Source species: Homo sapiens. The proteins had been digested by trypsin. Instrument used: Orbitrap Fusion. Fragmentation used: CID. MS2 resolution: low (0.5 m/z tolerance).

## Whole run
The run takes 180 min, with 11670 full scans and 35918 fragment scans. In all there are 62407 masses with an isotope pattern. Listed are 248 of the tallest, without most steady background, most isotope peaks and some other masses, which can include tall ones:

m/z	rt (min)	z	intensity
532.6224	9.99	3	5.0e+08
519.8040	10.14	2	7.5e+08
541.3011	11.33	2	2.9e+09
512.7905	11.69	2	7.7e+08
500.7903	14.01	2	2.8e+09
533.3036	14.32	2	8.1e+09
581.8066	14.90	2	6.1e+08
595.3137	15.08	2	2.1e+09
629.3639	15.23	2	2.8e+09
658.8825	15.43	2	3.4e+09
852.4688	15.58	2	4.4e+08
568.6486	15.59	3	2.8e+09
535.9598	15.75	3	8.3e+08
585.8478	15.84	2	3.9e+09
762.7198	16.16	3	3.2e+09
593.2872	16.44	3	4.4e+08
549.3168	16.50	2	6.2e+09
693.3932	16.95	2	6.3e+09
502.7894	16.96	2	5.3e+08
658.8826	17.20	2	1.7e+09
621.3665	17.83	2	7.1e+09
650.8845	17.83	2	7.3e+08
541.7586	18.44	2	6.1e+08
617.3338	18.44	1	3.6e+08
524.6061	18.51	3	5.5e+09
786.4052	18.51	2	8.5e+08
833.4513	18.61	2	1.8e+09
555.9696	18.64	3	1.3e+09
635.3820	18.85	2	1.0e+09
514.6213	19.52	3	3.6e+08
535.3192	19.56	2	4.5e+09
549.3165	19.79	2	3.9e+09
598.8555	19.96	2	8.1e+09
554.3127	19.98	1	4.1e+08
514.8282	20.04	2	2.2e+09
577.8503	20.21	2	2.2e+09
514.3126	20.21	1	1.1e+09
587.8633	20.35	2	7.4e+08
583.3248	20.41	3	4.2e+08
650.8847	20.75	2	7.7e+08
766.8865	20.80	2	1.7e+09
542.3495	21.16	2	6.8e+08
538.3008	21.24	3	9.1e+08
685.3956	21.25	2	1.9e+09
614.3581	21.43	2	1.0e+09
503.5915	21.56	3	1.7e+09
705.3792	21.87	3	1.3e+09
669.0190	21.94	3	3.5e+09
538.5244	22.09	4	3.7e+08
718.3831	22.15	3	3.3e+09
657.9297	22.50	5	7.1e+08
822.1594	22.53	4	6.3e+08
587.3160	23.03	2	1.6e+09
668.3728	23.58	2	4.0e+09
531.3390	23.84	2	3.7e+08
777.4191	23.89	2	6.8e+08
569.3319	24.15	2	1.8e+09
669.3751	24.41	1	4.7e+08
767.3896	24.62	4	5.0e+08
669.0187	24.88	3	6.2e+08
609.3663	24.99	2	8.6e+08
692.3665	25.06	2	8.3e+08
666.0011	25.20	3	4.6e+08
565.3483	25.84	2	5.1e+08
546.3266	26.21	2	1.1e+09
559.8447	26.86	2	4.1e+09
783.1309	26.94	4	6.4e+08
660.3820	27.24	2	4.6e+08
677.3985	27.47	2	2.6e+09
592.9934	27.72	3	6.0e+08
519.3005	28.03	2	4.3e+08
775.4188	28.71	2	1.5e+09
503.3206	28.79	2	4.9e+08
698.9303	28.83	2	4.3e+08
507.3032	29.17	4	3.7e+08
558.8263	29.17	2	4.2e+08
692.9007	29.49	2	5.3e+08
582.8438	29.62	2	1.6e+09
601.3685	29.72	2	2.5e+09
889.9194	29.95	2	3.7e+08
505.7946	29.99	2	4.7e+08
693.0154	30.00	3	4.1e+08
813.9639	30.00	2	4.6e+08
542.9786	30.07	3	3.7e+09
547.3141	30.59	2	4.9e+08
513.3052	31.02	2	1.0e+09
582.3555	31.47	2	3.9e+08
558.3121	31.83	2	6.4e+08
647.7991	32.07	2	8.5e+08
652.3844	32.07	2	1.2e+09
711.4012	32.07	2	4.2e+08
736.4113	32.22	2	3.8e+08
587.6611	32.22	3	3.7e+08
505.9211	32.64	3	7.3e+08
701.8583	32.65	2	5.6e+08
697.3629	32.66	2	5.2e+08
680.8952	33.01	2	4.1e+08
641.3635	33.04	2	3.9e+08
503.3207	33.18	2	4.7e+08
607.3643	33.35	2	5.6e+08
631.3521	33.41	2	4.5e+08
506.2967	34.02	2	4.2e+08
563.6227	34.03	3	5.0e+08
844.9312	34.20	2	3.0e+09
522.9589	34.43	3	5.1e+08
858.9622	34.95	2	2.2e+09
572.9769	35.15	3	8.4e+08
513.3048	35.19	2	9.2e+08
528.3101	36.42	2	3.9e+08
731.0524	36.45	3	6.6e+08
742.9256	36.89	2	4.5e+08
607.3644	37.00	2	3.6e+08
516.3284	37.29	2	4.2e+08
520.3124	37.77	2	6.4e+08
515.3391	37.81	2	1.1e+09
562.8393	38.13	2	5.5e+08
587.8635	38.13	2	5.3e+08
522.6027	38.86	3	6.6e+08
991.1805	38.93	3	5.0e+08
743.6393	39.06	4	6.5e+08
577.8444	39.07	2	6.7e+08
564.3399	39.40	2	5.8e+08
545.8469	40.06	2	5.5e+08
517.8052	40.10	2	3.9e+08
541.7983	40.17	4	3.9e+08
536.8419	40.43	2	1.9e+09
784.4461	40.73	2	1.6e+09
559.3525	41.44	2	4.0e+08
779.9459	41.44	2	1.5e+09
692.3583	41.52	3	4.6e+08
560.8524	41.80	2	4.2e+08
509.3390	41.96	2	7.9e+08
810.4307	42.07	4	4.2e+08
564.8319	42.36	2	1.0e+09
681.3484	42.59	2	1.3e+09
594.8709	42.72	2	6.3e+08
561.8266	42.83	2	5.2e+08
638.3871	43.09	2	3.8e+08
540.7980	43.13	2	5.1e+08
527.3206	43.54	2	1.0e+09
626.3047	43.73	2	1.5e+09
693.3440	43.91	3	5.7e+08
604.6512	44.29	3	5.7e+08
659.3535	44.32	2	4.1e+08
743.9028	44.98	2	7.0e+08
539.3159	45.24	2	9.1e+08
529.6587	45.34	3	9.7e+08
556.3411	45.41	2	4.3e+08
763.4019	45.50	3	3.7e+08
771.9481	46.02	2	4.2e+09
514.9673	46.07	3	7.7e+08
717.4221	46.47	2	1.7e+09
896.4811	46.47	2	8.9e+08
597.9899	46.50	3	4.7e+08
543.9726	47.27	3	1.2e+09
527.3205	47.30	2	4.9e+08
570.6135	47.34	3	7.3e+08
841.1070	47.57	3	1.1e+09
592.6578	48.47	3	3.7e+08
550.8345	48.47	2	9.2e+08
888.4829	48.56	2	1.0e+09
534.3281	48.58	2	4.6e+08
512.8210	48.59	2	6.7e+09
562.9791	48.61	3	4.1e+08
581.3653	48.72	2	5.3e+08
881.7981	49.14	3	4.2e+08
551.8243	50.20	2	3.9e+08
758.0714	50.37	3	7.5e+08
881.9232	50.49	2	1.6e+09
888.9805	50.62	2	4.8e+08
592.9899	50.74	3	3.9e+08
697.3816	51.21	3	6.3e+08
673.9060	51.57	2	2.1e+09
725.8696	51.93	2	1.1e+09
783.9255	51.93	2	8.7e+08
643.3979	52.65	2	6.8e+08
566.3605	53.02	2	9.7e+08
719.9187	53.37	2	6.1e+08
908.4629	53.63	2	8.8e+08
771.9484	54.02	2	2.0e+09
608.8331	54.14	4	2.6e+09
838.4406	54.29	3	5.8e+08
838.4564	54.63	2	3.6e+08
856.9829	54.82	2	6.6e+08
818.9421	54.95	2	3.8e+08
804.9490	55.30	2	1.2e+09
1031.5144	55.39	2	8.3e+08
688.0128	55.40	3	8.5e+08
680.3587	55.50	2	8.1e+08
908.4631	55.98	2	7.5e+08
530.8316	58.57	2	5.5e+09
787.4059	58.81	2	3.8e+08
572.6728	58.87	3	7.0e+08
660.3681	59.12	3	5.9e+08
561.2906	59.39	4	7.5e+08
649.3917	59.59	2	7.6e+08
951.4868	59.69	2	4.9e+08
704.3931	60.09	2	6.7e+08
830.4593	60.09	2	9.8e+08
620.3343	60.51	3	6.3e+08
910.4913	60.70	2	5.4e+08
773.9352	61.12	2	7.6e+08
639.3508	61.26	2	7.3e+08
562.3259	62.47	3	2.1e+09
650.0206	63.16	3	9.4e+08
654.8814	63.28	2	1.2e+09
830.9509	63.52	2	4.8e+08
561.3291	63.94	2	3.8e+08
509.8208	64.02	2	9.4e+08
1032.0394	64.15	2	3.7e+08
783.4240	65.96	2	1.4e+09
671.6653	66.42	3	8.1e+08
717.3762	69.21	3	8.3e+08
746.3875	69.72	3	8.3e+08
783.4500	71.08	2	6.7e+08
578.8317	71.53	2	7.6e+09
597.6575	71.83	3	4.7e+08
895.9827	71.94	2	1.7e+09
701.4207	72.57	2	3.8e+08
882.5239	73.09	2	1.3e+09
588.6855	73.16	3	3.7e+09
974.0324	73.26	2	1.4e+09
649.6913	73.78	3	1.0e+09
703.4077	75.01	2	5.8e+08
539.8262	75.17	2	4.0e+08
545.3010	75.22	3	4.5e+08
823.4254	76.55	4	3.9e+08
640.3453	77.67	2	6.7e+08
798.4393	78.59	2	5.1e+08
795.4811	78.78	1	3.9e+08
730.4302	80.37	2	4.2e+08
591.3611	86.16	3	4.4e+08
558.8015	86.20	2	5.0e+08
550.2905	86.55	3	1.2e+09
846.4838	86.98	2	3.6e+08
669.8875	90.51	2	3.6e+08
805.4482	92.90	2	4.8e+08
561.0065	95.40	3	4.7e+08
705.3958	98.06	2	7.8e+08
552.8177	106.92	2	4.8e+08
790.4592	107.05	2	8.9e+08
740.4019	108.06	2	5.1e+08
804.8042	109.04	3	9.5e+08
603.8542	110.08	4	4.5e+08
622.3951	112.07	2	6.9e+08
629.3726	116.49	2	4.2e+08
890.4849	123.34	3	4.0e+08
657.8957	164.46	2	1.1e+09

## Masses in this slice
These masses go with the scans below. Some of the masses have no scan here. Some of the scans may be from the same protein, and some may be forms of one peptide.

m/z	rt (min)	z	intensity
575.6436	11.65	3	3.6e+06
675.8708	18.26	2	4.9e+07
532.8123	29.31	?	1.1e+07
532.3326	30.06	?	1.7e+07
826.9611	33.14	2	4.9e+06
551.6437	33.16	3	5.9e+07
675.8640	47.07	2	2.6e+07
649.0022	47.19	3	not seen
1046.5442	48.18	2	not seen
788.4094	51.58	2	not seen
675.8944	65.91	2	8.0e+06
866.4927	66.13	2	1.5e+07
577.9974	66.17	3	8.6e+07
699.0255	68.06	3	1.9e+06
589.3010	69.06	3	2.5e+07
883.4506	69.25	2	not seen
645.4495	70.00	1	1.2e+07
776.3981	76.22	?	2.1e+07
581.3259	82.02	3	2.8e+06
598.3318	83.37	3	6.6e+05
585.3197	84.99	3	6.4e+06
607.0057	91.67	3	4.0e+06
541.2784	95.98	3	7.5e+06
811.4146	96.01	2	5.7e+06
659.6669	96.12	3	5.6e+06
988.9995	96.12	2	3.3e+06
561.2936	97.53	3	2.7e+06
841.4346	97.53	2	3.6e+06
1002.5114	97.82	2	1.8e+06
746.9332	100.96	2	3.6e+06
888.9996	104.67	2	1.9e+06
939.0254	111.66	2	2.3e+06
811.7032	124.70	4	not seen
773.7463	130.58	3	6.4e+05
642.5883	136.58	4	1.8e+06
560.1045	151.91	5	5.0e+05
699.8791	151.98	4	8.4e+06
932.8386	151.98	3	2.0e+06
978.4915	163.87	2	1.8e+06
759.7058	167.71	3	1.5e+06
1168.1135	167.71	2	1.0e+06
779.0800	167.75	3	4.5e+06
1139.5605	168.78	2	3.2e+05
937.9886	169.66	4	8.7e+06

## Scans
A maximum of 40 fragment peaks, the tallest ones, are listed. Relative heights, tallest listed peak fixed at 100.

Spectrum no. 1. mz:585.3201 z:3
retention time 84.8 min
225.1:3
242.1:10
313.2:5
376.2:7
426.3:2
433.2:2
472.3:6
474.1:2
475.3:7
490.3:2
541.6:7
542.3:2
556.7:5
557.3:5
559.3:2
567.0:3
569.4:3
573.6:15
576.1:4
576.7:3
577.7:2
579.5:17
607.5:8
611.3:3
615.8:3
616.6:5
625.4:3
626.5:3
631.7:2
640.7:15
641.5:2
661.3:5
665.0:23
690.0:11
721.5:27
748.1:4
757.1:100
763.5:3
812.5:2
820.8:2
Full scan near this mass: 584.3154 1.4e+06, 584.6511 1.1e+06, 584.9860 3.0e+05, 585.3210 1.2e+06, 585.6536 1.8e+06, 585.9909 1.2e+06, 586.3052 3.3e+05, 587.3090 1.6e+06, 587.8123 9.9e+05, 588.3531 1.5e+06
Shortlist:
1) LQALDTGWNELHK[+229.1629]	near certain, 99%
Source protein: Spectrin beta chain, non-erythrocytic 1 (SPTBN1, Q01082)
Interpreted peaks: 376.2 is y1, 626.5 is y3, 607.5 is y8++, 665.0 is y9++, 721.5 is y10++, 757.1 is y11++, 242.1 is b2, 313.2 is b3, 426.3 is b4, 690.0 is b12++, 225.1 is b2-NH3, 579.5 is p-H2O+++

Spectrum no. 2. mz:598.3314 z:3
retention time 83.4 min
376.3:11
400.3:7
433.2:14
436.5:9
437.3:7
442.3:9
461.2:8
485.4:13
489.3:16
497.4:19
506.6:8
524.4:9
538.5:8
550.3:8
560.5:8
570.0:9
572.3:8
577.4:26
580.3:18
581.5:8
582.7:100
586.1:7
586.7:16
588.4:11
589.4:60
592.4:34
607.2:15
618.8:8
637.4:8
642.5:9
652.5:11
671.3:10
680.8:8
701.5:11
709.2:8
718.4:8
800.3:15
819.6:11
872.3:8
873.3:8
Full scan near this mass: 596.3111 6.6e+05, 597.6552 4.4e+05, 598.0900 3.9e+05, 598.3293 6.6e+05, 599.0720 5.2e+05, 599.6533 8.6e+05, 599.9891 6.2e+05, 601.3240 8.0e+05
Shortlist:
1) [+229.1629]-QAIELVESGGM[+15.9949]GK[+229.1629]	near certain, 99%
Source protein: Sodium/hydrogen exchanger 1 (SLC9A1, P19634)
Interpreted peaks: 376.3 is y1, 433.2 is y2, 580.3 is y3, 637.4 is y4, 718.4 is y12++, 671.3 is b4, 442.3 is b6++, 550.3 is b8++, 607.2 is b10++, 680.8 is b11++, 570.0 is b9-H2O++, 592.4 is p-H2O+++, 581.5 is y3 13C

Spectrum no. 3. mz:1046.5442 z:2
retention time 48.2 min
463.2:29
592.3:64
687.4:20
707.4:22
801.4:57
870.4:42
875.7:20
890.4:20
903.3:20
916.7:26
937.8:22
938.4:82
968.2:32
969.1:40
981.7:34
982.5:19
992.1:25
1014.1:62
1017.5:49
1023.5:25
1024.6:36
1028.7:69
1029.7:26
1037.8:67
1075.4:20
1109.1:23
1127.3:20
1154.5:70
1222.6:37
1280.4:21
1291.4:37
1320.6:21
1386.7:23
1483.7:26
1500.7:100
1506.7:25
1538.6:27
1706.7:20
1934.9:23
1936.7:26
Shortlist:
1) [+229.1629]-GVSLTNHHFYDESK[+229.1629]	near certain, 99%
Source protein: Glucosidase 2 subunit beta (PRKCSH, P14314)
Interpreted peaks: 463.2 is y2, 592.3 is y3, 707.4 is y4, 870.4 is y5, 1017.5 is y6, 1154.5 is y7, 1291.4 is y8, 1506.7 is y10, 1706.7 is y12, 903.3 is y13++, 687.4 is b5, 801.4 is b6, 938.4 is b7, 1075.4 is b8, 1222.6 is b9, 1500.7 is b11, 1483.7 is b11-NH3, 1037.8 is p-H2O++

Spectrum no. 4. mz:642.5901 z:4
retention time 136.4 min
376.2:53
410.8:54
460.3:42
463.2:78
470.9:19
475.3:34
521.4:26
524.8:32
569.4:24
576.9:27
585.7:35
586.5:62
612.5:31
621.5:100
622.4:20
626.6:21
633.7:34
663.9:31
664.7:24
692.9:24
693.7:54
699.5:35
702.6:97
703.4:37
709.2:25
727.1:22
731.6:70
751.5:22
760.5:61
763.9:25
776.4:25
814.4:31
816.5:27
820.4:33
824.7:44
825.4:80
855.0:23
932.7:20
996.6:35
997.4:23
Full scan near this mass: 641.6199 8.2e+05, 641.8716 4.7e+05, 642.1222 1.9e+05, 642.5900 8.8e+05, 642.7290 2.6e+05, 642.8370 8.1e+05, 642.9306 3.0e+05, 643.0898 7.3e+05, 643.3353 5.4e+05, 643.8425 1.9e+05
Shortlist:
1) HQILEQAVEDYAETVHQLSK[+229.1629]	near certain, 99%
Source protein: Spectrin beta chain, non-erythrocytic 1 (SPTBN1, Q01082)
Interpreted peaks: 376.2 is y1, 463.2 is y2, 470.9 is y6++, 521.4 is y7++, 760.5 is y11++, 825.4 is y12++, 692.9 is y16+++, 820.4 is b7, 410.8 is b7++, 460.3 is b8++, 524.8 is b9++, 663.9 is b11++, 699.5 is b12++, 763.9 is b13++, 814.4 is b14++, 932.7 is b16++, 996.6 is b17++, 751.5 is y11-H2O++, 855.0 is b15-H2O++, 621.5 is b5 or y9++, 702.6 is b18+++ or y10++

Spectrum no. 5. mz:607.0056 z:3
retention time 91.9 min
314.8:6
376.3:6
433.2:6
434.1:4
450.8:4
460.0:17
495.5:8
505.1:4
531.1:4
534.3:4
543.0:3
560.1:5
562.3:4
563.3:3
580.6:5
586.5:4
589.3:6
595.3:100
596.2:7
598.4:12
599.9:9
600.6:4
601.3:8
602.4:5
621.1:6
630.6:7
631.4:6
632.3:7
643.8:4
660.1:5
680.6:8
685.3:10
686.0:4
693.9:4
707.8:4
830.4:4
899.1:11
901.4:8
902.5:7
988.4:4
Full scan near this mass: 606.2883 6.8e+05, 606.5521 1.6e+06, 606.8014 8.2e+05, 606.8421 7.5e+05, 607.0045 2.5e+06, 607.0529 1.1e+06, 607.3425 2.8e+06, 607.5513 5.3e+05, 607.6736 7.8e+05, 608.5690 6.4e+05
Shortlist:
1) TADTAVTGLASPLSTGK[+229.1629]	near certain, 99%
Source protein: Collagen alpha-1(XV) chain (COL15A1, P39059)
Interpreted peaks: 376.3 is y1, 433.2 is y2, 621.1 is y4, 680.6 is y12++, 660.1 is b7, 830.4 is b9, 988.4 is b11, 599.9 is b13++, 693.9 is b15++, 460.0 is b5 or y7++, 685.3 is b15-H2O++ or b15-NH3++, 901.4 is b10 or y7-NH3

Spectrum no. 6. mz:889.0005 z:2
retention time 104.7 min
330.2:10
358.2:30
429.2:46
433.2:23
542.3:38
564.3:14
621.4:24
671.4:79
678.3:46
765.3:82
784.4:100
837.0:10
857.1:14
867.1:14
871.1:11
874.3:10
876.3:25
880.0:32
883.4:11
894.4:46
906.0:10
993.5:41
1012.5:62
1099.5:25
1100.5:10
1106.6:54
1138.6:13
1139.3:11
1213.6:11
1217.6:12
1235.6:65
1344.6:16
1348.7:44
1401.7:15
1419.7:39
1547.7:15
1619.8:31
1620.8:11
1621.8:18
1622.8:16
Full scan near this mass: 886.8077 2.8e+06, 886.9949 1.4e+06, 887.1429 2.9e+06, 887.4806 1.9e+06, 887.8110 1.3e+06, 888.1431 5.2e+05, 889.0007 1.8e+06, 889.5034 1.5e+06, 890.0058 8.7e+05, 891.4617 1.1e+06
Against scan 2, the neutral mass is about 15.99 Da lighter. The peaks in common include scan 2's b4 and y2. Moved by the same mass: scan 2's y3 to 564.3, y4 to 621.4.
Shortlist:
1) [+229.1629]-QAIELVESGGMGK[+229.1629]	near certain, 99%
Source protein: Sodium/hydrogen exchanger 1 (SLC9A1, P19634)
Interpreted peaks: 433.2 is y2, 564.3 is y3, 621.4 is y4, 678.3 is y5, 765.3 is y6, 894.4 is y7, 993.5 is y8, 1106.6 is y9, 1235.6 is y10, 1348.7 is y11, 1419.7 is y12, 358.2 is b1, 429.2 is b2, 542.3 is b3, 671.4 is b4, 784.4 is b5, 883.4 is b6, 1012.5 is b7, 1099.5 is b8, 1213.6 is b10, 1344.6 is b11, 1401.7 is b12, 876.3 is y7-H2O, 1217.6 is y10-H2O, 1138.6 is b9-H2O, 330.2 is a1, 880.0 is p-H2O++, 1100.5 is b8 13C

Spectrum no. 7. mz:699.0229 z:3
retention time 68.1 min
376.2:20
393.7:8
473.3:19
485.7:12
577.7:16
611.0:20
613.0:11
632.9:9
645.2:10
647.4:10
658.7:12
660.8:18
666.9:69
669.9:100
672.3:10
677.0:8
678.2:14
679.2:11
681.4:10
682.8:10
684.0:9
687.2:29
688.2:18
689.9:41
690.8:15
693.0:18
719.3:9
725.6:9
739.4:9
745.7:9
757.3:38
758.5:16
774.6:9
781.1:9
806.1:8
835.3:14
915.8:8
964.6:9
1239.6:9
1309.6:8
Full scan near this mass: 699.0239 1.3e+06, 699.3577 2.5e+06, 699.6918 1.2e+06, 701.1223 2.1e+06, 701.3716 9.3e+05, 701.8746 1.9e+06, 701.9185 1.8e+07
Shortlist:
1) MGPSSSPIPSPSPSPTDPK[+229.1629]	very likely, 90%
Source protein: Protein kinase C gamma type (PRKCG, P05129)
Interpreted peaks: 376.2 is y1, 473.3 is y2, 393.7 is y5++, 485.7 is y7++, 577.7 is y9++, 669.9 is y11++, 757.3 is b8, 1309.6 is b14, 672.3 is y4-NH3, 739.4 is b8-H2O, 693.0 is p-H2O+++, 758.5 is b8 13C

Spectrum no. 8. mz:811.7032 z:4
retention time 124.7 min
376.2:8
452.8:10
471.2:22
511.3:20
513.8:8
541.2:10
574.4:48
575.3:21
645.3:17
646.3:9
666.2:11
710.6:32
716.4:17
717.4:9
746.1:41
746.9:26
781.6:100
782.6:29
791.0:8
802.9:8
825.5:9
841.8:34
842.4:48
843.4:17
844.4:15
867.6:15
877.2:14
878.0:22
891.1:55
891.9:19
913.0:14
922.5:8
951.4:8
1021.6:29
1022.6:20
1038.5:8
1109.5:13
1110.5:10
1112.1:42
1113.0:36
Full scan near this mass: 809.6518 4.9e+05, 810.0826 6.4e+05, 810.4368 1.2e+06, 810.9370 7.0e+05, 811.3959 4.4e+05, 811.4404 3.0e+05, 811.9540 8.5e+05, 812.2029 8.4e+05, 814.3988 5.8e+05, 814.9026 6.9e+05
Shortlist:
1) [+229.1629]-AAVPPGTVVPTEAAAPTEVTEGPGVAAPTK[+229.1629]	very likely, 90%
Source protein: Armadillo repeat-containing X-linked protein 2 (ARMCX2, Q7L311)
Interpreted peaks: 376.2 is y1, 574.4 is y3, 645.3 is y4, 716.4 is y5, 513.8 is y9++, 842.4 is y15++, 913.0 is y17++, 1112.1 is y21++, 471.2 is b3, 922.5 is b8, 1021.6 is b9, 746.1 is b14++, 781.6 is b15++, 1109.5 is b21++, 575.3 is y3 13C, 646.3 is y4 13C, 717.4 is y5 13C, 1022.6 is b9 13C

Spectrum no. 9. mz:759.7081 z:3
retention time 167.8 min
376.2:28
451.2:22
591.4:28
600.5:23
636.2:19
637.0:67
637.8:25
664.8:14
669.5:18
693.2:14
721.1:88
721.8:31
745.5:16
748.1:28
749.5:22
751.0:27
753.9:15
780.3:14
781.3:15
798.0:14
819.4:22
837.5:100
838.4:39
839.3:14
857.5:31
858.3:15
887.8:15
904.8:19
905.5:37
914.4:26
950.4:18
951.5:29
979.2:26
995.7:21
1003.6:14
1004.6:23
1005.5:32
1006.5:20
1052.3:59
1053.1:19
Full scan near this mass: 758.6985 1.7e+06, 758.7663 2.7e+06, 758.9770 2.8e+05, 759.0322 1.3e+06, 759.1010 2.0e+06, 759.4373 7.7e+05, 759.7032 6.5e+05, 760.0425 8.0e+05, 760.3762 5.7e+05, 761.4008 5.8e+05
Shortlist:
1) [+229.1629]-MSQYLESMQIGDTIEFR	very likely, 90%
Source protein: NADH-cytochrome b5 reductase 3 (CYB5R3, P00387)
Interpreted peaks: 451.2 is y3, 780.3 is y6, 837.5 is y7, 950.4 is y8, 600.5 is b8++, 664.8 is b9++, 721.1 is b10++, 749.5 is b11++, 857.5 is b13++, 914.4 is b14++, 1052.3 is b16++, 819.4 is y7-H2O, 591.4 is b8-H2O++, 798.0 is b12-H2O++, 753.9 is p-H2O+++, 838.4 is y7 13C

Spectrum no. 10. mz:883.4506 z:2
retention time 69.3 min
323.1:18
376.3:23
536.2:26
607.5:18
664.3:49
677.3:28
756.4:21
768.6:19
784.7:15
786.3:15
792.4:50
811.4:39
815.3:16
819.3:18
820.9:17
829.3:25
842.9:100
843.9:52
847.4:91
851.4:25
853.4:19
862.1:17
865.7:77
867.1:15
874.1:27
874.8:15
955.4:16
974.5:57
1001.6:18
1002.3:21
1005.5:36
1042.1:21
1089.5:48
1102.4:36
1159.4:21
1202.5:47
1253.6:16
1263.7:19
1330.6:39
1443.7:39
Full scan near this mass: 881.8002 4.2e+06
Shortlist:
1) GHQLQLDYFGAC[+57.0215]K[+229.1629]	near certain, 99%
Source protein: SPARC-like protein 1 (SPARCL1, Q14515)
Interpreted peaks: 376.3 is y1, 536.2 is y2, 664.3 is y4, 811.4 is y5, 974.5 is y6, 1089.5 is y7, 1202.5 is y8, 1330.6 is y9, 1443.7 is y10, 786.3 is y11++, 323.1 is b3, 677.3 is b6, 792.4 is b7, 955.4 is b8, 1102.4 is b9, 1159.4 is b10, 607.5 is y3 or b11-NH3++

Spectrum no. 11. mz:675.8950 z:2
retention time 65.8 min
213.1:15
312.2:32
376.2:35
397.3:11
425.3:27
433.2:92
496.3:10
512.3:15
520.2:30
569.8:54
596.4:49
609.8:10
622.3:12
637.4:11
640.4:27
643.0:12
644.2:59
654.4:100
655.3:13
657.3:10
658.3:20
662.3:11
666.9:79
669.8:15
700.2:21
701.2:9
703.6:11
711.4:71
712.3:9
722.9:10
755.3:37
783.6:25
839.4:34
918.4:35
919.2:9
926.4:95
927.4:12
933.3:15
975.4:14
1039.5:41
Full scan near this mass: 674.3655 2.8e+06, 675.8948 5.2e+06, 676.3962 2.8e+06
Shortlist:
1) VLVLSQDYGK[+229.1629]	near certain, 99%
Source protein: Spectrin beta chain, non-erythrocytic 1 (SPTBN1, Q01082)
Interpreted peaks: 376.2 is y1, 433.2 is y2, 596.4 is y3, 711.4 is y4, 839.4 is y5, 926.4 is y6, 1039.5 is y7, 520.2 is y7++, 569.8 is y8++, 213.1 is b2, 312.2 is b3, 425.3 is b4, 512.3 is b5, 640.4 is b6, 755.3 is b7, 918.4 is b8, 975.4 is b9, 622.3 is b6-H2O, 397.3 is a4, 666.9 is p-H2O++, 712.3 is y4 13C, 919.2 is b8 13C, 927.4 is y6 13C

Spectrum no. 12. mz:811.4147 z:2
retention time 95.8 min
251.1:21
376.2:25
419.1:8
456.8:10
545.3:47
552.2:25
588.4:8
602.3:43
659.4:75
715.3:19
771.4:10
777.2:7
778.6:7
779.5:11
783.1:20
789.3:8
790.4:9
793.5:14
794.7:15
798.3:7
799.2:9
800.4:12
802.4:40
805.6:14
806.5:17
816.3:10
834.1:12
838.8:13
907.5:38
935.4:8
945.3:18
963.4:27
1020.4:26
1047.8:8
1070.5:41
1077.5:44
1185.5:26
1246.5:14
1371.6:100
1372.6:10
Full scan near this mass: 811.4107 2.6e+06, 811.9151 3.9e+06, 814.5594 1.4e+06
Shortlist:
1) HLWDYTFGPEK[+229.1629]	near certain, 99%
Source protein: Actin-related protein 2 (ACTR2, P61160)
Interpreted peaks: 376.2 is y1, 602.3 is y3, 659.4 is y4, 806.5 is y5, 907.5 is y6, 1070.5 is y7, 1185.5 is y8, 1371.6 is y9, 251.1 is b2, 552.2 is b4, 715.3 is b5, 816.3 is b6, 963.4 is b7, 1020.4 is b8, 1246.5 is b10, 419.1 is b3-H2O, 798.3 is b6-H2O, 945.3 is b7-H2O, 802.4 is p-H2O++, 1372.6 is y9 13C

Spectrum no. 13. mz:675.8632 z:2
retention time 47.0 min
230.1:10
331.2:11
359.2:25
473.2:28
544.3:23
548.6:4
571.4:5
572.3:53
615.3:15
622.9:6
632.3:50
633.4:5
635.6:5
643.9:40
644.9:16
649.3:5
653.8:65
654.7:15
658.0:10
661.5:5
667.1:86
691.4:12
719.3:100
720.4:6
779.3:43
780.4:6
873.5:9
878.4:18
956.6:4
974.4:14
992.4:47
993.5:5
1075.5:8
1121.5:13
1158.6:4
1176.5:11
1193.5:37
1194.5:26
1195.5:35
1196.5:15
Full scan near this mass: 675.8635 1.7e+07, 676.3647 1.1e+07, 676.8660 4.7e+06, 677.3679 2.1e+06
Shortlist:
1) [+229.1629]-ENVFPGTTTR	near certain, 99%
Source protein: Protein kinase C gamma type (PRKCG, P05129)
Interpreted peaks: 632.3 is y6, 779.3 is y7, 878.4 is y8, 992.4 is y9, 359.2 is b1, 473.2 is b2, 572.3 is b3, 719.3 is b4, 873.5 is b6, 974.4 is b7, 1075.5 is b8, 1176.5 is b9, 615.3 is y6-NH3, 956.6 is b7-H2O, 1158.6 is b9-H2O, 331.2 is a1, 544.3 is a3, 691.4 is a4, 667.1 is p-H2O++, 633.4 is y6 13C, 720.4 is b4 13C, 780.4 is y7 13C, 993.5 is y9 13C

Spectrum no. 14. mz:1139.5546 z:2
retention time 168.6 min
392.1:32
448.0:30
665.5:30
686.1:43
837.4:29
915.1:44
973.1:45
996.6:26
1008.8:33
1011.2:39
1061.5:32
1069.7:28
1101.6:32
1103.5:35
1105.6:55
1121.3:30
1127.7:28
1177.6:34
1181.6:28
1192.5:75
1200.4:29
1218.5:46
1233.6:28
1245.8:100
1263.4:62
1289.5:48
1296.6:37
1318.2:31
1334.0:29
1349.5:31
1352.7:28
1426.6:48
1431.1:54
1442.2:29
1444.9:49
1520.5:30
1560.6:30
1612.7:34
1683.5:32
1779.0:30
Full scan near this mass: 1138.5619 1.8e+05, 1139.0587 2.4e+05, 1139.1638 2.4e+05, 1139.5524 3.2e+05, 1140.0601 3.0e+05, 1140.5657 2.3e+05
Shortlist:
1) [+229.1629]-MSQYLESMQIGDTIEFR via the M+1 peak	long shot, 25%
2) [+229.1629]-MSQ[+0.9840]YLESMQIGDTIEFR	long shot, 15%
3) anything else	toss-up, 60%
The 1 Da shift has two readings: isotope or deamidation.
Source protein: NADH-cytochrome b5 reductase 3 (CYB5R3, P00387), if the peptide is right
Interpreted peaks under the best match: 665.5 is y5, 837.4 is y7, 1296.6 is y11, 448.0 is b2, 1612.7 is b12, 1520.5 is y13-H2O, 1181.6 is b8-H2O

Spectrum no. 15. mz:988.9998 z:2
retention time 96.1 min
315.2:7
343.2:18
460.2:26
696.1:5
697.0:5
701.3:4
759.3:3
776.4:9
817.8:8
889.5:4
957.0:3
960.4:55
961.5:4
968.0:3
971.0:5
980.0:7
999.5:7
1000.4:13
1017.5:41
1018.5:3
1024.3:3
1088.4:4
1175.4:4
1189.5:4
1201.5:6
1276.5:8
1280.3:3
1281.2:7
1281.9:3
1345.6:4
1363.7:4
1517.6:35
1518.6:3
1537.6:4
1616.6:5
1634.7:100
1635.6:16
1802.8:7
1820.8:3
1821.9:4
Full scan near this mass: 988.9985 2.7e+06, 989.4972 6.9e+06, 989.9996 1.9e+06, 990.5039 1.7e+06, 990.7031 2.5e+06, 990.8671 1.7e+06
Shortlist:
1) [+229.1629]-LPSSSSGDQLGSGDWVR	near certain, 99%
Source protein: Beta-sarcoglycan (SGCB, Q16585)
Interpreted peaks: 460.2 is y3, 776.4 is y7, 889.5 is y8, 1017.5 is y9, 1189.5 is y11, 1276.5 is y12, 1537.6 is y15, 1634.7 is y16, 817.8 is y16++, 343.2 is b1, 960.4 is b8, 1088.4 is b9, 1201.5 is b10, 1345.6 is b12, 1517.6 is b14, 1802.8 is b16, 759.3 is y7-NH3, 999.5 is y9-H2O, 1000.4 is y9-NH3, 1616.6 is y16-H2O, 315.2 is a1, 980.0 is p-H2O++, 961.5 is b8 13C, 1018.5 is y9 13C, 1518.6 is b14 13C, 1635.6 is y16 13C

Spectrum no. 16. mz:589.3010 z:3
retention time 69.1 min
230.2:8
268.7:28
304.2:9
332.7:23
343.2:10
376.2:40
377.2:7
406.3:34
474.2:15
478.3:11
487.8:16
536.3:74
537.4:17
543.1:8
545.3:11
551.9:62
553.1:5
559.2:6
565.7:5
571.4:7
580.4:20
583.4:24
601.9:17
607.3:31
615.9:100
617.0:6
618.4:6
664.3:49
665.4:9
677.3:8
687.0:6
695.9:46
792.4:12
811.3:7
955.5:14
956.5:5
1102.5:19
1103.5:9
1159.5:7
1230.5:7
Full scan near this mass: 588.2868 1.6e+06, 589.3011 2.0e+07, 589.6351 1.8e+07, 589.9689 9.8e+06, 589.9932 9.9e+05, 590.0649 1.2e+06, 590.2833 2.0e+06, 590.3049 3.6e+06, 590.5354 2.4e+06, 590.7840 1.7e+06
Same neutral mass as scan 10, in a different charge state and at about the same time. Shared peaks include that scan's b7, b8, b9, b10, y1, y2, y4 and y5.
Shortlist:
1) GHQLQLDYFGAC[+57.0215]K[+229.1629]	near certain, 99%
Source protein: SPARC-like protein 1 (SPARCL1, Q14515)
Interpreted peaks: 376.2 is y1, 536.3 is y2, 268.7 is y2++, 607.3 is y3, 304.2 is y3++, 664.3 is y4, 332.7 is y4++, 811.3 is y5, 406.3 is y5++, 487.8 is y6++, 545.3 is y7++, 601.9 is y8++, 677.3 is b6, 792.4 is b7, 955.5 is b8, 478.3 is b8++, 1102.5 is b9, 551.9 is b9++, 1159.5 is b10, 580.4 is b10++, 1230.5 is b11, 615.9 is b11++, 695.9 is b12++, 571.4 is b10-H2O++, 687.0 is b12-H2O++, 543.1 is b9-H2O++ or b9-NH3++, 583.4 is p-H2O+++, 377.2 is y1 13C, 537.4 is y2 13C, 665.4 is y4 13C, 956.5 is b8 13C, 1103.5 is b9 13C

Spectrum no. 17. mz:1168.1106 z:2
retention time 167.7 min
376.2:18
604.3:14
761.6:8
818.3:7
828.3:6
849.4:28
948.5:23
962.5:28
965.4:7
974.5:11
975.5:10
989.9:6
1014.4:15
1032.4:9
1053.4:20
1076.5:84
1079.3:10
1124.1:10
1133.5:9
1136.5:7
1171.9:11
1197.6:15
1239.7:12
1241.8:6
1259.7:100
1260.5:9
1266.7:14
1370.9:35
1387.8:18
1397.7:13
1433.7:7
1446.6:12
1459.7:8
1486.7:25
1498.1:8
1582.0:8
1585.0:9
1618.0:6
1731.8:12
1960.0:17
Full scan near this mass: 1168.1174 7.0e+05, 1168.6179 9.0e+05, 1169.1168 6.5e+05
Shortlist:
1) [+229.1629]-DMMELVQPSISGVDLDK[+229.1629]	very likely, 90%
Source protein: Secretagogin (SCGN, O76038)
Interpreted peaks: 376.2 is y1, 604.3 is y3, 818.3 is y5, 962.5 is y7, 1259.7 is y10, 1387.8 is y11, 1486.7 is y12, 849.4 is b5, 948.5 is b6, 1076.5 is b7, 1731.8 is b14, 1960.0 is b16, 1241.8 is y10-H2O, 1582.0 is y13-H2O

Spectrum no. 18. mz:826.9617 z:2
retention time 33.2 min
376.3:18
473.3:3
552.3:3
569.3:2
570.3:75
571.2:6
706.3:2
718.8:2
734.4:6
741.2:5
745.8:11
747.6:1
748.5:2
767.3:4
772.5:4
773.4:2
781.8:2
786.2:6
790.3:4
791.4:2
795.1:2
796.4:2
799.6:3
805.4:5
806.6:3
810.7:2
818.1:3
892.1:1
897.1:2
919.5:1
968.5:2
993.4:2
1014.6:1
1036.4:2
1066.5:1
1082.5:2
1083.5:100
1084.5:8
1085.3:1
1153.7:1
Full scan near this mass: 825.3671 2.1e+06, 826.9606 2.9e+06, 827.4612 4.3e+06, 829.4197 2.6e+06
Shortlist:
1) [+229.1629]-VGQGYPHDPPK[+229.1629]	near certain, 99%
Source protein: NEDD8-conjugating enzyme Ubc12 (UBE2M, P61081)
Interpreted peaks: 376.3 is y1, 473.3 is y2, 570.3 is y3, 1082.5 is y7, 734.4 is b5, 968.5 is b7, 1083.5 is b8, 552.3 is y3-H2O, 805.4 is y5-NH3, 706.3 is a5, 818.1 is p-H2O++, 1084.5 is b8 13C

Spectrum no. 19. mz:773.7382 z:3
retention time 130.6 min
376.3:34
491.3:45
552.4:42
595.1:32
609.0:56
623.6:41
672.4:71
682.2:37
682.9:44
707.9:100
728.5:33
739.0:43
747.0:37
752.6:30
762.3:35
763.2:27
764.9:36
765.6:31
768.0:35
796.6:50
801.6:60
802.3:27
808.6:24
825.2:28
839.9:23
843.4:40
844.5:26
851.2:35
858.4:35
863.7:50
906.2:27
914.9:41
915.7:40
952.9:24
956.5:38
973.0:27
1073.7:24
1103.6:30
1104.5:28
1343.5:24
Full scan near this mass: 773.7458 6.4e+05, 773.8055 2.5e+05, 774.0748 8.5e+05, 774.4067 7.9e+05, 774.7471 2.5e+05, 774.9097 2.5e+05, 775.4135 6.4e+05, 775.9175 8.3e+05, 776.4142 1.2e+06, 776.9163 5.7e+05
Shortlist:
1) [+229.1629]-EGSFHSNDLFLDAQLLQR	very likely, 90%
Source protein: GTPase IMAP family member 5 (GIMAP5, Q96F15)
Interpreted peaks: 728.5 is y6, 843.4 is y7, 956.5 is y8, 1103.6 is y9, 682.2 is b10++, 739.0 is b11++, 796.6 is b12++, 552.4 is y9++ or b8++, 609.0 is y10++ or b9++, 952.9 is y16++ or b15++, 768.0 is p-H2O+++, 844.5 is y7 13C

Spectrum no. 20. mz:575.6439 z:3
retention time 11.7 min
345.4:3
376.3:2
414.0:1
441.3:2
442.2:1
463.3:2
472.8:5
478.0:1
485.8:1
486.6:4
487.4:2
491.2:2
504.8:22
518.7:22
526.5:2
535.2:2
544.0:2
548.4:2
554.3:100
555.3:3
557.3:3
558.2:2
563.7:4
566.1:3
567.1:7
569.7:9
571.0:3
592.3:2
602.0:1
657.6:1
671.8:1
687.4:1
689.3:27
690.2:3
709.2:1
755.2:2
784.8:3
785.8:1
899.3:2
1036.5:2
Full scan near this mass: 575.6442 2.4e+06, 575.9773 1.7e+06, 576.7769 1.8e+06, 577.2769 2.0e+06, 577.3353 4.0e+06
Shortlist:
1) [+229.1629]-QLM[+15.9949]HSGHPSEK[+229.1629]	near certain, 99%
Source protein: Spectrin beta chain, non-erythrocytic 1 (SPTBN1, Q01082)
Interpreted peaks: 376.3 is y1, 689.3 is y4, 345.4 is y4++, 554.3 is y8++, 755.2 is b4, 518.7 is b7++, 567.1 is b8++, 569.7 is p-H2O+++, 690.2 is y4 13C

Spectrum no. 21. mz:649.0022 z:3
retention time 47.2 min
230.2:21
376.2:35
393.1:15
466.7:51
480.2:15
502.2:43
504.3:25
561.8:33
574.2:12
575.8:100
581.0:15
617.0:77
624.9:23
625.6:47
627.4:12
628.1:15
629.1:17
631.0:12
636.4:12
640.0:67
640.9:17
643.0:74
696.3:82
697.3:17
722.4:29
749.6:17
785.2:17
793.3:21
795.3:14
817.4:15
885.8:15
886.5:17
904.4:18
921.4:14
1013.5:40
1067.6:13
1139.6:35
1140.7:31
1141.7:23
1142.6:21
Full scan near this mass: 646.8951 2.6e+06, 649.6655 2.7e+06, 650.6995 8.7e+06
Shortlist:
1) [+229.1629]-AC[+57.0215]LPNLDHVGHPTER	near certain, 99%
Source protein: NADH-cytochrome b5 reductase 3 (CYB5R3, P00387)
Interpreted peaks: 502.2 is y4, 696.3 is y6, 795.3 is y7, 466.7 is y8++, 581.0 is y10++, 574.2 is b3, 785.2 is b5, 1013.5 is b7, 575.8 is b8++, 625.6 is b9++, 722.4 is b11++, 885.8 is b14++, 643.0 is p-H2O+++, 697.3 is y6 13C

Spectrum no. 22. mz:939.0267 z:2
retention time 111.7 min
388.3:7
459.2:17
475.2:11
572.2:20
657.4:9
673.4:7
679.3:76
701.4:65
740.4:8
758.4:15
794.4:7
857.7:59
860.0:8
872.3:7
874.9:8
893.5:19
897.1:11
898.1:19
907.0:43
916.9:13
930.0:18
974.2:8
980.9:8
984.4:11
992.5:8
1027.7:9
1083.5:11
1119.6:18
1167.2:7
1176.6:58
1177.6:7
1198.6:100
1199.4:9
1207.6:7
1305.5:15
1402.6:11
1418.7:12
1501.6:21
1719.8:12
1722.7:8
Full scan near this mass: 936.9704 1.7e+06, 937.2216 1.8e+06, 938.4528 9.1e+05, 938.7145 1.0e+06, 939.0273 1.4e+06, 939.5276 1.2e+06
Shortlist:
1) [+229.1629]-TGALEGPEVDGFVK[+229.1629]	near certain, 99%
Source protein: Secretagogin (SCGN, O76038)
Interpreted peaks: 475.2 is y2, 679.3 is y4, 794.4 is y5, 893.5 is y6, 1119.6 is y8, 1176.6 is y9, 1305.5 is y10, 1418.7 is y11, 388.3 is b2, 459.2 is b3, 572.2 is b4, 701.4 is b5, 758.4 is b6, 984.4 is b8, 1083.5 is b9, 1198.6 is b10, 1402.6 is b12, 1501.6 is b13, 740.4 is b6-H2O, 673.4 is a5, 930.0 is p-H2O++, 1177.6 is y9 13C

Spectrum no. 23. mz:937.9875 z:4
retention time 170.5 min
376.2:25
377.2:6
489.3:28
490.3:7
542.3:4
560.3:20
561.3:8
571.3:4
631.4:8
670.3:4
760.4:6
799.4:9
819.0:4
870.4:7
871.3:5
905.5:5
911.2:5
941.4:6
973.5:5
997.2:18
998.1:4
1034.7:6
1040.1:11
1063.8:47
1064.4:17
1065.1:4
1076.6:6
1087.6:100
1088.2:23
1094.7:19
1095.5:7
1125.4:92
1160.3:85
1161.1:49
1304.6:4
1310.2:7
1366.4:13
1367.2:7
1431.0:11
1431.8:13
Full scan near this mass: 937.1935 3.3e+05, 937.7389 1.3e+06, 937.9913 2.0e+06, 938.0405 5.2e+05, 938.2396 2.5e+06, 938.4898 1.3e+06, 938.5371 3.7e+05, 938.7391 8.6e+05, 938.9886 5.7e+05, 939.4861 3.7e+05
Shortlist:
1) [+229.1629]-QAEAFLNNQEYVLAHTEMPTTLEGAEAAIK[+229.1629] via the M+1 peak	likely, 80%
2) anything else	long shot, 20%
Source protein: Spectrin beta chain, non-erythrocytic 1 (SPTBN1, Q01082), if the peptide is right
Interpreted peaks: 376.2 is y1, 489.3 is y2, 560.3 is y3, 631.4 is y4, 760.4 is y5, 1064.4 is y27+++, 1094.7 is b17++, 1160.3 is b18++, 1366.4 is b22++, 1431.0 is b23++, 542.3 is y3-H2O, 870.4 is y7-H2O, 377.2 is y1 13C, 490.3 is y2 13C, 561.3 is y3 13C, 871.3 is y7-H2O 13C

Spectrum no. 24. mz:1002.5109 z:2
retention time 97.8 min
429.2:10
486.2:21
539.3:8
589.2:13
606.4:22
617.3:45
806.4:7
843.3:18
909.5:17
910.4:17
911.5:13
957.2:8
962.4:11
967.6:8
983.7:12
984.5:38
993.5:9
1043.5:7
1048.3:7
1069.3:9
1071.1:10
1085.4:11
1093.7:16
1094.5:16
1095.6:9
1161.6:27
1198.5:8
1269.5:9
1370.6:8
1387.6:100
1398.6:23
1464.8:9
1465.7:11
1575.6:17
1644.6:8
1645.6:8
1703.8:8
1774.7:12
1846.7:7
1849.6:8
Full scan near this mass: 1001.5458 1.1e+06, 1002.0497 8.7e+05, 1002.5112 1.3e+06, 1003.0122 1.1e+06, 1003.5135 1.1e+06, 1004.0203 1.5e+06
Shortlist:
1) [+229.1629]-AQGMPEGGGALAEGFQVR	near certain, 99%
Source protein: Mitofusin-2 (MFN2, O95140)
Interpreted peaks: 606.4 is y5, 806.4 is y7, 1161.6 is y12, 1387.6 is y14, 1575.6 is y16, 1703.8 is y17, 429.2 is b2, 486.2 is b3, 617.3 is b4, 843.3 is b6, 957.2 is b8, 1085.4 is b10, 1198.5 is b11, 1269.5 is b12, 1398.6 is b13, 589.2 is y5-NH3 or a4, 993.5 is p-H2O++

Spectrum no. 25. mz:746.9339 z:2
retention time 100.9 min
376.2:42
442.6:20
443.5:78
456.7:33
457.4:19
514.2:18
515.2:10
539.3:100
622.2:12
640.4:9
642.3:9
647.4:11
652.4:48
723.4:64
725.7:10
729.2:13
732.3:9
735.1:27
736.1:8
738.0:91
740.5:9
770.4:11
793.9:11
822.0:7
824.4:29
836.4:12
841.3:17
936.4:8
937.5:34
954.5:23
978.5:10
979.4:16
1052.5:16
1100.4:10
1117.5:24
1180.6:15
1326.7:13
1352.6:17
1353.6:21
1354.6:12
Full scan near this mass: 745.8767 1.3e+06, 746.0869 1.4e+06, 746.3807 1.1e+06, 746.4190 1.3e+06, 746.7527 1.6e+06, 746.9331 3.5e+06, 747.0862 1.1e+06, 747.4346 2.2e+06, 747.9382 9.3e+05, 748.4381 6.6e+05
Shortlist:
1) QALQDTLALYK[+229.1629]	near certain, 99%
Source protein: Spectrin beta chain, non-erythrocytic 1 (SPTBN1, Q01082)
Interpreted peaks: 376.2 is y1, 539.3 is y2, 652.4 is y3, 723.4 is y4, 836.4 is y5, 937.5 is y6, 1052.5 is y7, 1180.6 is y8, 647.4 is y9++, 770.4 is b7, 841.3 is b8, 954.5 is b9, 1117.5 is b10, 824.4 is b8-NH3, 936.4 is b9-H2O, 1100.4 is b10-NH3, 738.0 is p-H2O++

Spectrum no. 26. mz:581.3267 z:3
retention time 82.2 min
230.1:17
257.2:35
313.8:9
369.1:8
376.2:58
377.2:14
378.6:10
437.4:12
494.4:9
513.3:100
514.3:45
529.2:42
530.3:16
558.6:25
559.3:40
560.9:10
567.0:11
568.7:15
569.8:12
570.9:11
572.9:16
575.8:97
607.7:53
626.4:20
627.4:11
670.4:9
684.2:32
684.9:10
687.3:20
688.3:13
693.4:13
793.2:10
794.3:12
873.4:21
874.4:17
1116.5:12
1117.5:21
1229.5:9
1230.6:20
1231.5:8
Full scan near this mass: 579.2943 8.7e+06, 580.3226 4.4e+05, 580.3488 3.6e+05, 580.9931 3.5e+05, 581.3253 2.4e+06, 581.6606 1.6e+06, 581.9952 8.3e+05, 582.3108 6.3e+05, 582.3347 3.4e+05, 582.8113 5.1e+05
Relative to scan 1, this peptide measures about 11.98 Da lighter. Shared peaks include that scan's y1, y3 and y8++. Moved by the same mass, divided by the ion's charge: scan 1's b12++ to 684.2 (b10++ here).
Shortlist:
1) [+229.1629]-ALDTGWNELHK[+229.1629]	near certain, 99%
Source protein: Spectrin beta chain, non-erythrocytic 1 (SPTBN1, Q01082)
Interpreted peaks: 376.2 is y1, 513.3 is y2, 257.2 is y2++, 626.4 is y3, 313.8 is y3++, 607.7 is y8++, 529.2 is b3, 687.3 is b5, 873.4 is b6, 437.4 is b6++, 494.4 is b7++, 1116.5 is b8, 558.6 is b8++, 1229.5 is b9, 684.2 is b10++, 377.2 is y1 13C, 514.3 is y2 13C, 530.3 is b3 13C, 627.4 is y3 13C

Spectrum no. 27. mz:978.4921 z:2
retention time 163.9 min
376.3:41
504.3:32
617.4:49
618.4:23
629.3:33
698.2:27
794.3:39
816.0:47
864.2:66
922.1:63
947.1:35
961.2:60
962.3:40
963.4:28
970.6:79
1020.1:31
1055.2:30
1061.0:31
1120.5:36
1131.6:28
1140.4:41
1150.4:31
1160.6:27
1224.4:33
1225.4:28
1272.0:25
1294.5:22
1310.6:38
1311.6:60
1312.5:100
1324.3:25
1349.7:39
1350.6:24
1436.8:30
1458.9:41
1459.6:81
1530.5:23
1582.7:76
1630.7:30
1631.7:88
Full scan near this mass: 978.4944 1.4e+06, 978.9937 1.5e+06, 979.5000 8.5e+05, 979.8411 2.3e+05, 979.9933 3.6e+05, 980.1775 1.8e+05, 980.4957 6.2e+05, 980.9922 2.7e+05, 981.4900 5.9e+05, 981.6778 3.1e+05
Shortlist:
1) NLVTAFSNMDDMLQK[+229.1629]	likely, 80%
2) anything else	long shot, 20%
Source protein: Collagen alpha-1(XV) chain (COL15A1, P39059), if the peptide is right
Interpreted peaks: 376.3 is y1, 504.3 is y2, 617.4 is y3, 1310.6 is y9, 629.3 is b6-NH3

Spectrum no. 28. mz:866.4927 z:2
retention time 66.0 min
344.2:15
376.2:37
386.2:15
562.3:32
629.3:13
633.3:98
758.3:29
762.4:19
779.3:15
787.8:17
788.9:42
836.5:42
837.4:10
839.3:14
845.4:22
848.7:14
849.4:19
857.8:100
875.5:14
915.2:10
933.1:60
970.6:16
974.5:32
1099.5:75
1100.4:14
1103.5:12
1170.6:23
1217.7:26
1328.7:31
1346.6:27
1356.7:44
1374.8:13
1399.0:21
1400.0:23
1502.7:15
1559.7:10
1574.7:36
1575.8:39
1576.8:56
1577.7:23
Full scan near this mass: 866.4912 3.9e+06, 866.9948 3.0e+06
Shortlist:
1) [+229.1629]-RENEVLEAWK[+229.1629]	near certain, 99%
Source protein: Spectrin beta chain, non-erythrocytic 1 (SPTBN1, Q01082)
Interpreted peaks: 376.2 is y1, 562.3 is y2, 633.3 is y3, 762.4 is y4, 875.5 is y5, 974.5 is y6, 1103.5 is y7, 1217.7 is y8, 1346.6 is y9, 386.2 is b1, 629.3 is b3, 758.3 is b4, 970.6 is b6, 1099.5 is b7, 1170.6 is b8, 1356.7 is b9, 1328.7 is a9 or y9-H2O, 857.8 is p-H2O++, 1100.4 is b7 13C

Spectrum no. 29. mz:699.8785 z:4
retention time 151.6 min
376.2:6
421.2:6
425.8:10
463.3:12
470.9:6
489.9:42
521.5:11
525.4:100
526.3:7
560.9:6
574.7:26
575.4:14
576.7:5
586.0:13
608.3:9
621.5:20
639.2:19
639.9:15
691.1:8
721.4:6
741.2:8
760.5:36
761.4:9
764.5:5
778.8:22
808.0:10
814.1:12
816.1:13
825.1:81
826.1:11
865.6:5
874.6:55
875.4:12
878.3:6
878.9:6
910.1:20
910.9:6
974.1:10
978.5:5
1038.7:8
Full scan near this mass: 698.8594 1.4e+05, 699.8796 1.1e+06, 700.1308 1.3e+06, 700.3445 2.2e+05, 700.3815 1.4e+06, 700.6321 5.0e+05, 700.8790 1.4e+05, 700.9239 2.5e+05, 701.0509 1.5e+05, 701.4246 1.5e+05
Relative to scan 4, the neutral mass is about 229.15 Da heavier. Shared peaks include scan 4's y1, y2, y6++, y7++, y11++ and y12++. Shifted by that mass, divided by the ion's charge: scan 4's b7++ to 525.4, b8++ to 574.7, b12++ to 814.1.
Shortlist:
1) [+229.1629]-HQILEQAVEDYAETVHQLSK[+229.1629]	near certain, 99%
Source protein: Spectrin beta chain, non-erythrocytic 1 (SPTBN1, Q01082)
Interpreted peaks: 376.2 is y1, 463.3 is y2, 421.2 is y5++, 470.9 is y6++, 521.5 is y7++, 586.0 is y8++, 621.5 is y9++, 760.5 is y11++, 825.1 is y12++, 874.6 is y13++, 910.1 is y14++, 974.1 is y15++, 608.3 is b3, 721.4 is b4, 425.8 is b5++, 489.9 is b6++, 525.4 is b7++, 574.7 is b8++, 814.1 is b12++, 808.0 is b19+++, 816.1 is y12-H2O++, 865.6 is y13-H2O++, 778.8 is b11++ or b18+++

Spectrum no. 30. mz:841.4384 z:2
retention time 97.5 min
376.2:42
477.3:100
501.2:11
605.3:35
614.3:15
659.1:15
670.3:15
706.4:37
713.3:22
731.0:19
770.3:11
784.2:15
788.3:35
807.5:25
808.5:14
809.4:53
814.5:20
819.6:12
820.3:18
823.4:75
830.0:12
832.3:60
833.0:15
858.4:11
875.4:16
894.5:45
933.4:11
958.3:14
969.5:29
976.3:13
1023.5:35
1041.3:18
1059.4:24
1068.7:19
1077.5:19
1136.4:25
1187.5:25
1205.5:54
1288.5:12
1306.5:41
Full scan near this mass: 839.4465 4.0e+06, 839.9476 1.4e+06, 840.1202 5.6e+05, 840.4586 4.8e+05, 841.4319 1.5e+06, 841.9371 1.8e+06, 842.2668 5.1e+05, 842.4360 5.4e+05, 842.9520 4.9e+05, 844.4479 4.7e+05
Shortlist:
1) MWEVLESTTQTK[+229.1629]	near certain, 99%
Source protein: Spectrin beta chain, non-erythrocytic 1 (SPTBN1, Q01082)
Interpreted peaks: 376.2 is y1, 477.3 is y2, 605.3 is y3, 706.4 is y4, 807.5 is y5, 894.5 is y6, 1023.5 is y7, 659.1 is b5, 788.3 is b6, 875.4 is b7, 976.3 is b8, 1077.5 is b9, 1205.5 is b10, 1306.5 is b11, 770.3 is b6-H2O, 958.3 is b8-H2O, 1059.4 is b9-H2O, 1187.5 is b10-H2O, 1288.5 is b11-H2O, 832.3 is p-H2O++, 808.5 is y5 13C

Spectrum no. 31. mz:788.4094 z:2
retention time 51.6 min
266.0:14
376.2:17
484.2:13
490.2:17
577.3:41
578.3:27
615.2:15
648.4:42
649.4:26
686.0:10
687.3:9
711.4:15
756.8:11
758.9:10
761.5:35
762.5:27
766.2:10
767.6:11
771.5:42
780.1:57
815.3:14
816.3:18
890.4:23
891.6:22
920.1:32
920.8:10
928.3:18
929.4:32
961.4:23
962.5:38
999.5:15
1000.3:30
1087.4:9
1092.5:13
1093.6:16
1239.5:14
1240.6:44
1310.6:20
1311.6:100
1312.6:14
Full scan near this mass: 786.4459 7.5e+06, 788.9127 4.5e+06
Shortlist:
1) HQAFMAELASNK[+229.1629]	near certain, 99%
Source protein: Spectrin beta chain, non-erythrocytic 1 (SPTBN1, Q01082)
Interpreted peaks: 376.2 is y1, 490.2 is y2, 577.3 is y3, 648.4 is y4, 761.5 is y5, 890.4 is y6, 961.4 is y7, 1092.5 is y8, 1239.5 is y9, 1310.6 is y10, 266.0 is b2, 484.2 is b4, 615.2 is b5, 815.3 is b7, 928.3 is b8, 999.5 is b9, 780.1 is p-NH3++

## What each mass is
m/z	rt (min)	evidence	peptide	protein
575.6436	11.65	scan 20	[+229.1629]-QLM[+15.9949]HSGHPSEK[+229.1629]	SPTBN1
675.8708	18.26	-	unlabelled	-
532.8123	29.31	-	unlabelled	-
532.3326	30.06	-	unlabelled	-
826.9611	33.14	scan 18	[+229.1629]-VGQGYPHDPPK[+229.1629]	UBE2M
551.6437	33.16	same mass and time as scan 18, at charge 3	[+229.1629]-VGQGYPHDPPK[+229.1629]	UBE2M
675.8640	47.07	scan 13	[+229.1629]-ENVFPGTTTR	PRKCG
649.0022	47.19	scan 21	[+229.1629]-AC[+57.0215]LPNLDHVGHPTER	CYB5R3
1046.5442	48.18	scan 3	[+229.1629]-GVSLTNHHFYDESK[+229.1629]	PRKCSH
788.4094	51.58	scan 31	HQAFMAELASNK[+229.1629]	SPTBN1
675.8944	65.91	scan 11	VLVLSQDYGK[+229.1629]	SPTBN1
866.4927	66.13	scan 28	[+229.1629]-RENEVLEAWK[+229.1629]	SPTBN1
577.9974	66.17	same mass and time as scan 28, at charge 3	[+229.1629]-RENEVLEAWK[+229.1629]	SPTBN1
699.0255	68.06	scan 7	MGPSSSPIPSPSPSPTDPK[+229.1629]	PRKCG
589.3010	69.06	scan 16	GHQLQLDYFGAC[+57.0215]K[+229.1629]	SPARCL1
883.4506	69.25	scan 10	GHQLQLDYFGAC[+57.0215]K[+229.1629]	SPARCL1
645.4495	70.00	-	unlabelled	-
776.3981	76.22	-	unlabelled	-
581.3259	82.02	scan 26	[+229.1629]-ALDTGWNELHK[+229.1629]	SPTBN1
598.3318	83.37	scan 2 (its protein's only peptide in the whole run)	[+229.1629]-QAIELVESGGM[+15.9949]GK[+229.1629]	SLC9A1 (rests on one peptide)
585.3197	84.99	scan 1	LQALDTGWNELHK[+229.1629]	SPTBN1
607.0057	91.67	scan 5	TADTAVTGLASPLSTGK[+229.1629]	COL15A1
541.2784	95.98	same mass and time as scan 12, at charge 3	HLWDYTFGPEK[+229.1629]	ACTR2
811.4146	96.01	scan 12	HLWDYTFGPEK[+229.1629]	ACTR2
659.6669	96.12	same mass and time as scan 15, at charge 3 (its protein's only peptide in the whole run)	[+229.1629]-LPSSSSGDQLGSGDWVR	SGCB (rests on one peptide)
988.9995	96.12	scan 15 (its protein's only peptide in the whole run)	[+229.1629]-LPSSSSGDQLGSGDWVR	SGCB (rests on one peptide)
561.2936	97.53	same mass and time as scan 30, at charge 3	MWEVLESTTQTK[+229.1629]	SPTBN1
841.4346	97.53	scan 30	MWEVLESTTQTK[+229.1629]	SPTBN1
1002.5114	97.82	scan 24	[+229.1629]-AQGMPEGGGALAEGFQVR	MFN2
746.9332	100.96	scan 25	QALQDTLALYK[+229.1629]	SPTBN1
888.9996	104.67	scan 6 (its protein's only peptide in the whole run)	[+229.1629]-QAIELVESGGMGK[+229.1629]	SLC9A1 (rests on one peptide)
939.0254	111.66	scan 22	[+229.1629]-TGALEGPEVDGFVK[+229.1629]	SCGN
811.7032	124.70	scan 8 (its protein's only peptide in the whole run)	[+229.1629]-AAVPPGTVVPTEAAAPTEVTEGPGVAAPTK[+229.1629]	ARMCX2 (rests on one peptide)
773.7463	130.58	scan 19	[+229.1629]-EGSFHSNDLFLDAQLLQR	GIMAP5
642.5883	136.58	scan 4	HQILEQAVEDYAETVHQLSK[+229.1629]	SPTBN1
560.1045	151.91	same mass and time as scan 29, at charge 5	[+229.1629]-HQILEQAVEDYAETVHQLSK[+229.1629]	SPTBN1
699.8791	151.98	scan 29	[+229.1629]-HQILEQAVEDYAETVHQLSK[+229.1629]	SPTBN1
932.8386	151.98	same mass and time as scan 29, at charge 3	[+229.1629]-HQILEQAVEDYAETVHQLSK[+229.1629]	SPTBN1
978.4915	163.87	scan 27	NLVTAFSNMDDMLQK[+229.1629] (uncertain)	COL15A1, if the peptide is right
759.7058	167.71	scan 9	[+229.1629]-MSQYLESMQIGDTIEFR	CYB5R3
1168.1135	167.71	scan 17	[+229.1629]-DMMELVQPSISGVDLDK[+229.1629]	SCGN
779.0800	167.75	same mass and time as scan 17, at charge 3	[+229.1629]-DMMELVQPSISGVDLDK[+229.1629]	SCGN
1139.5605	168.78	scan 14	[+229.1629]-MSQYLESMQIGDTIEFR via the M+1 peak (only a guess)	CYB5R3, if the peptide is right
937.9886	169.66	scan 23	[+229.1629]-QAEAFLNNQEYVLAHTEMPTTLEGAEAAIK[+229.1629] via the M+1 peak (uncertain)	SPTBN1, if the peptide is right

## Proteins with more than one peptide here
- Scans 1, 4, 11, 20, 25, 26, 28, 29, 30 and 31: 9 peptides of Spectrin beta chain, non-erythrocytic 1 (SPTBN1, Q01082). These scans cover residues 549-558, 843-853, 914-924, 1144-1156, 1316-1327, 1361-1372, 1634-1653 and 1885-1894 of its 2364 residues. Scan 23 may belong here too.
- Scans 7 and 13: 2 peptides of Protein kinase C gamma type (PRKCG, P05129). These scans cover residues 317-335 and 504-513 of its 697 residues.
- Scans 9 and 21: 2 peptides of NADH-cytochrome b5 reductase 3 (CYB5R3, P00387). These scans cover residues 127-143 and 283-297 of its 301 residues. Scan 14 may belong here too.
- Scans 17 and 22: 2 peptides of Secretagogin (SCGN, O76038). These scans cover residues 214-244 of its 276 residues.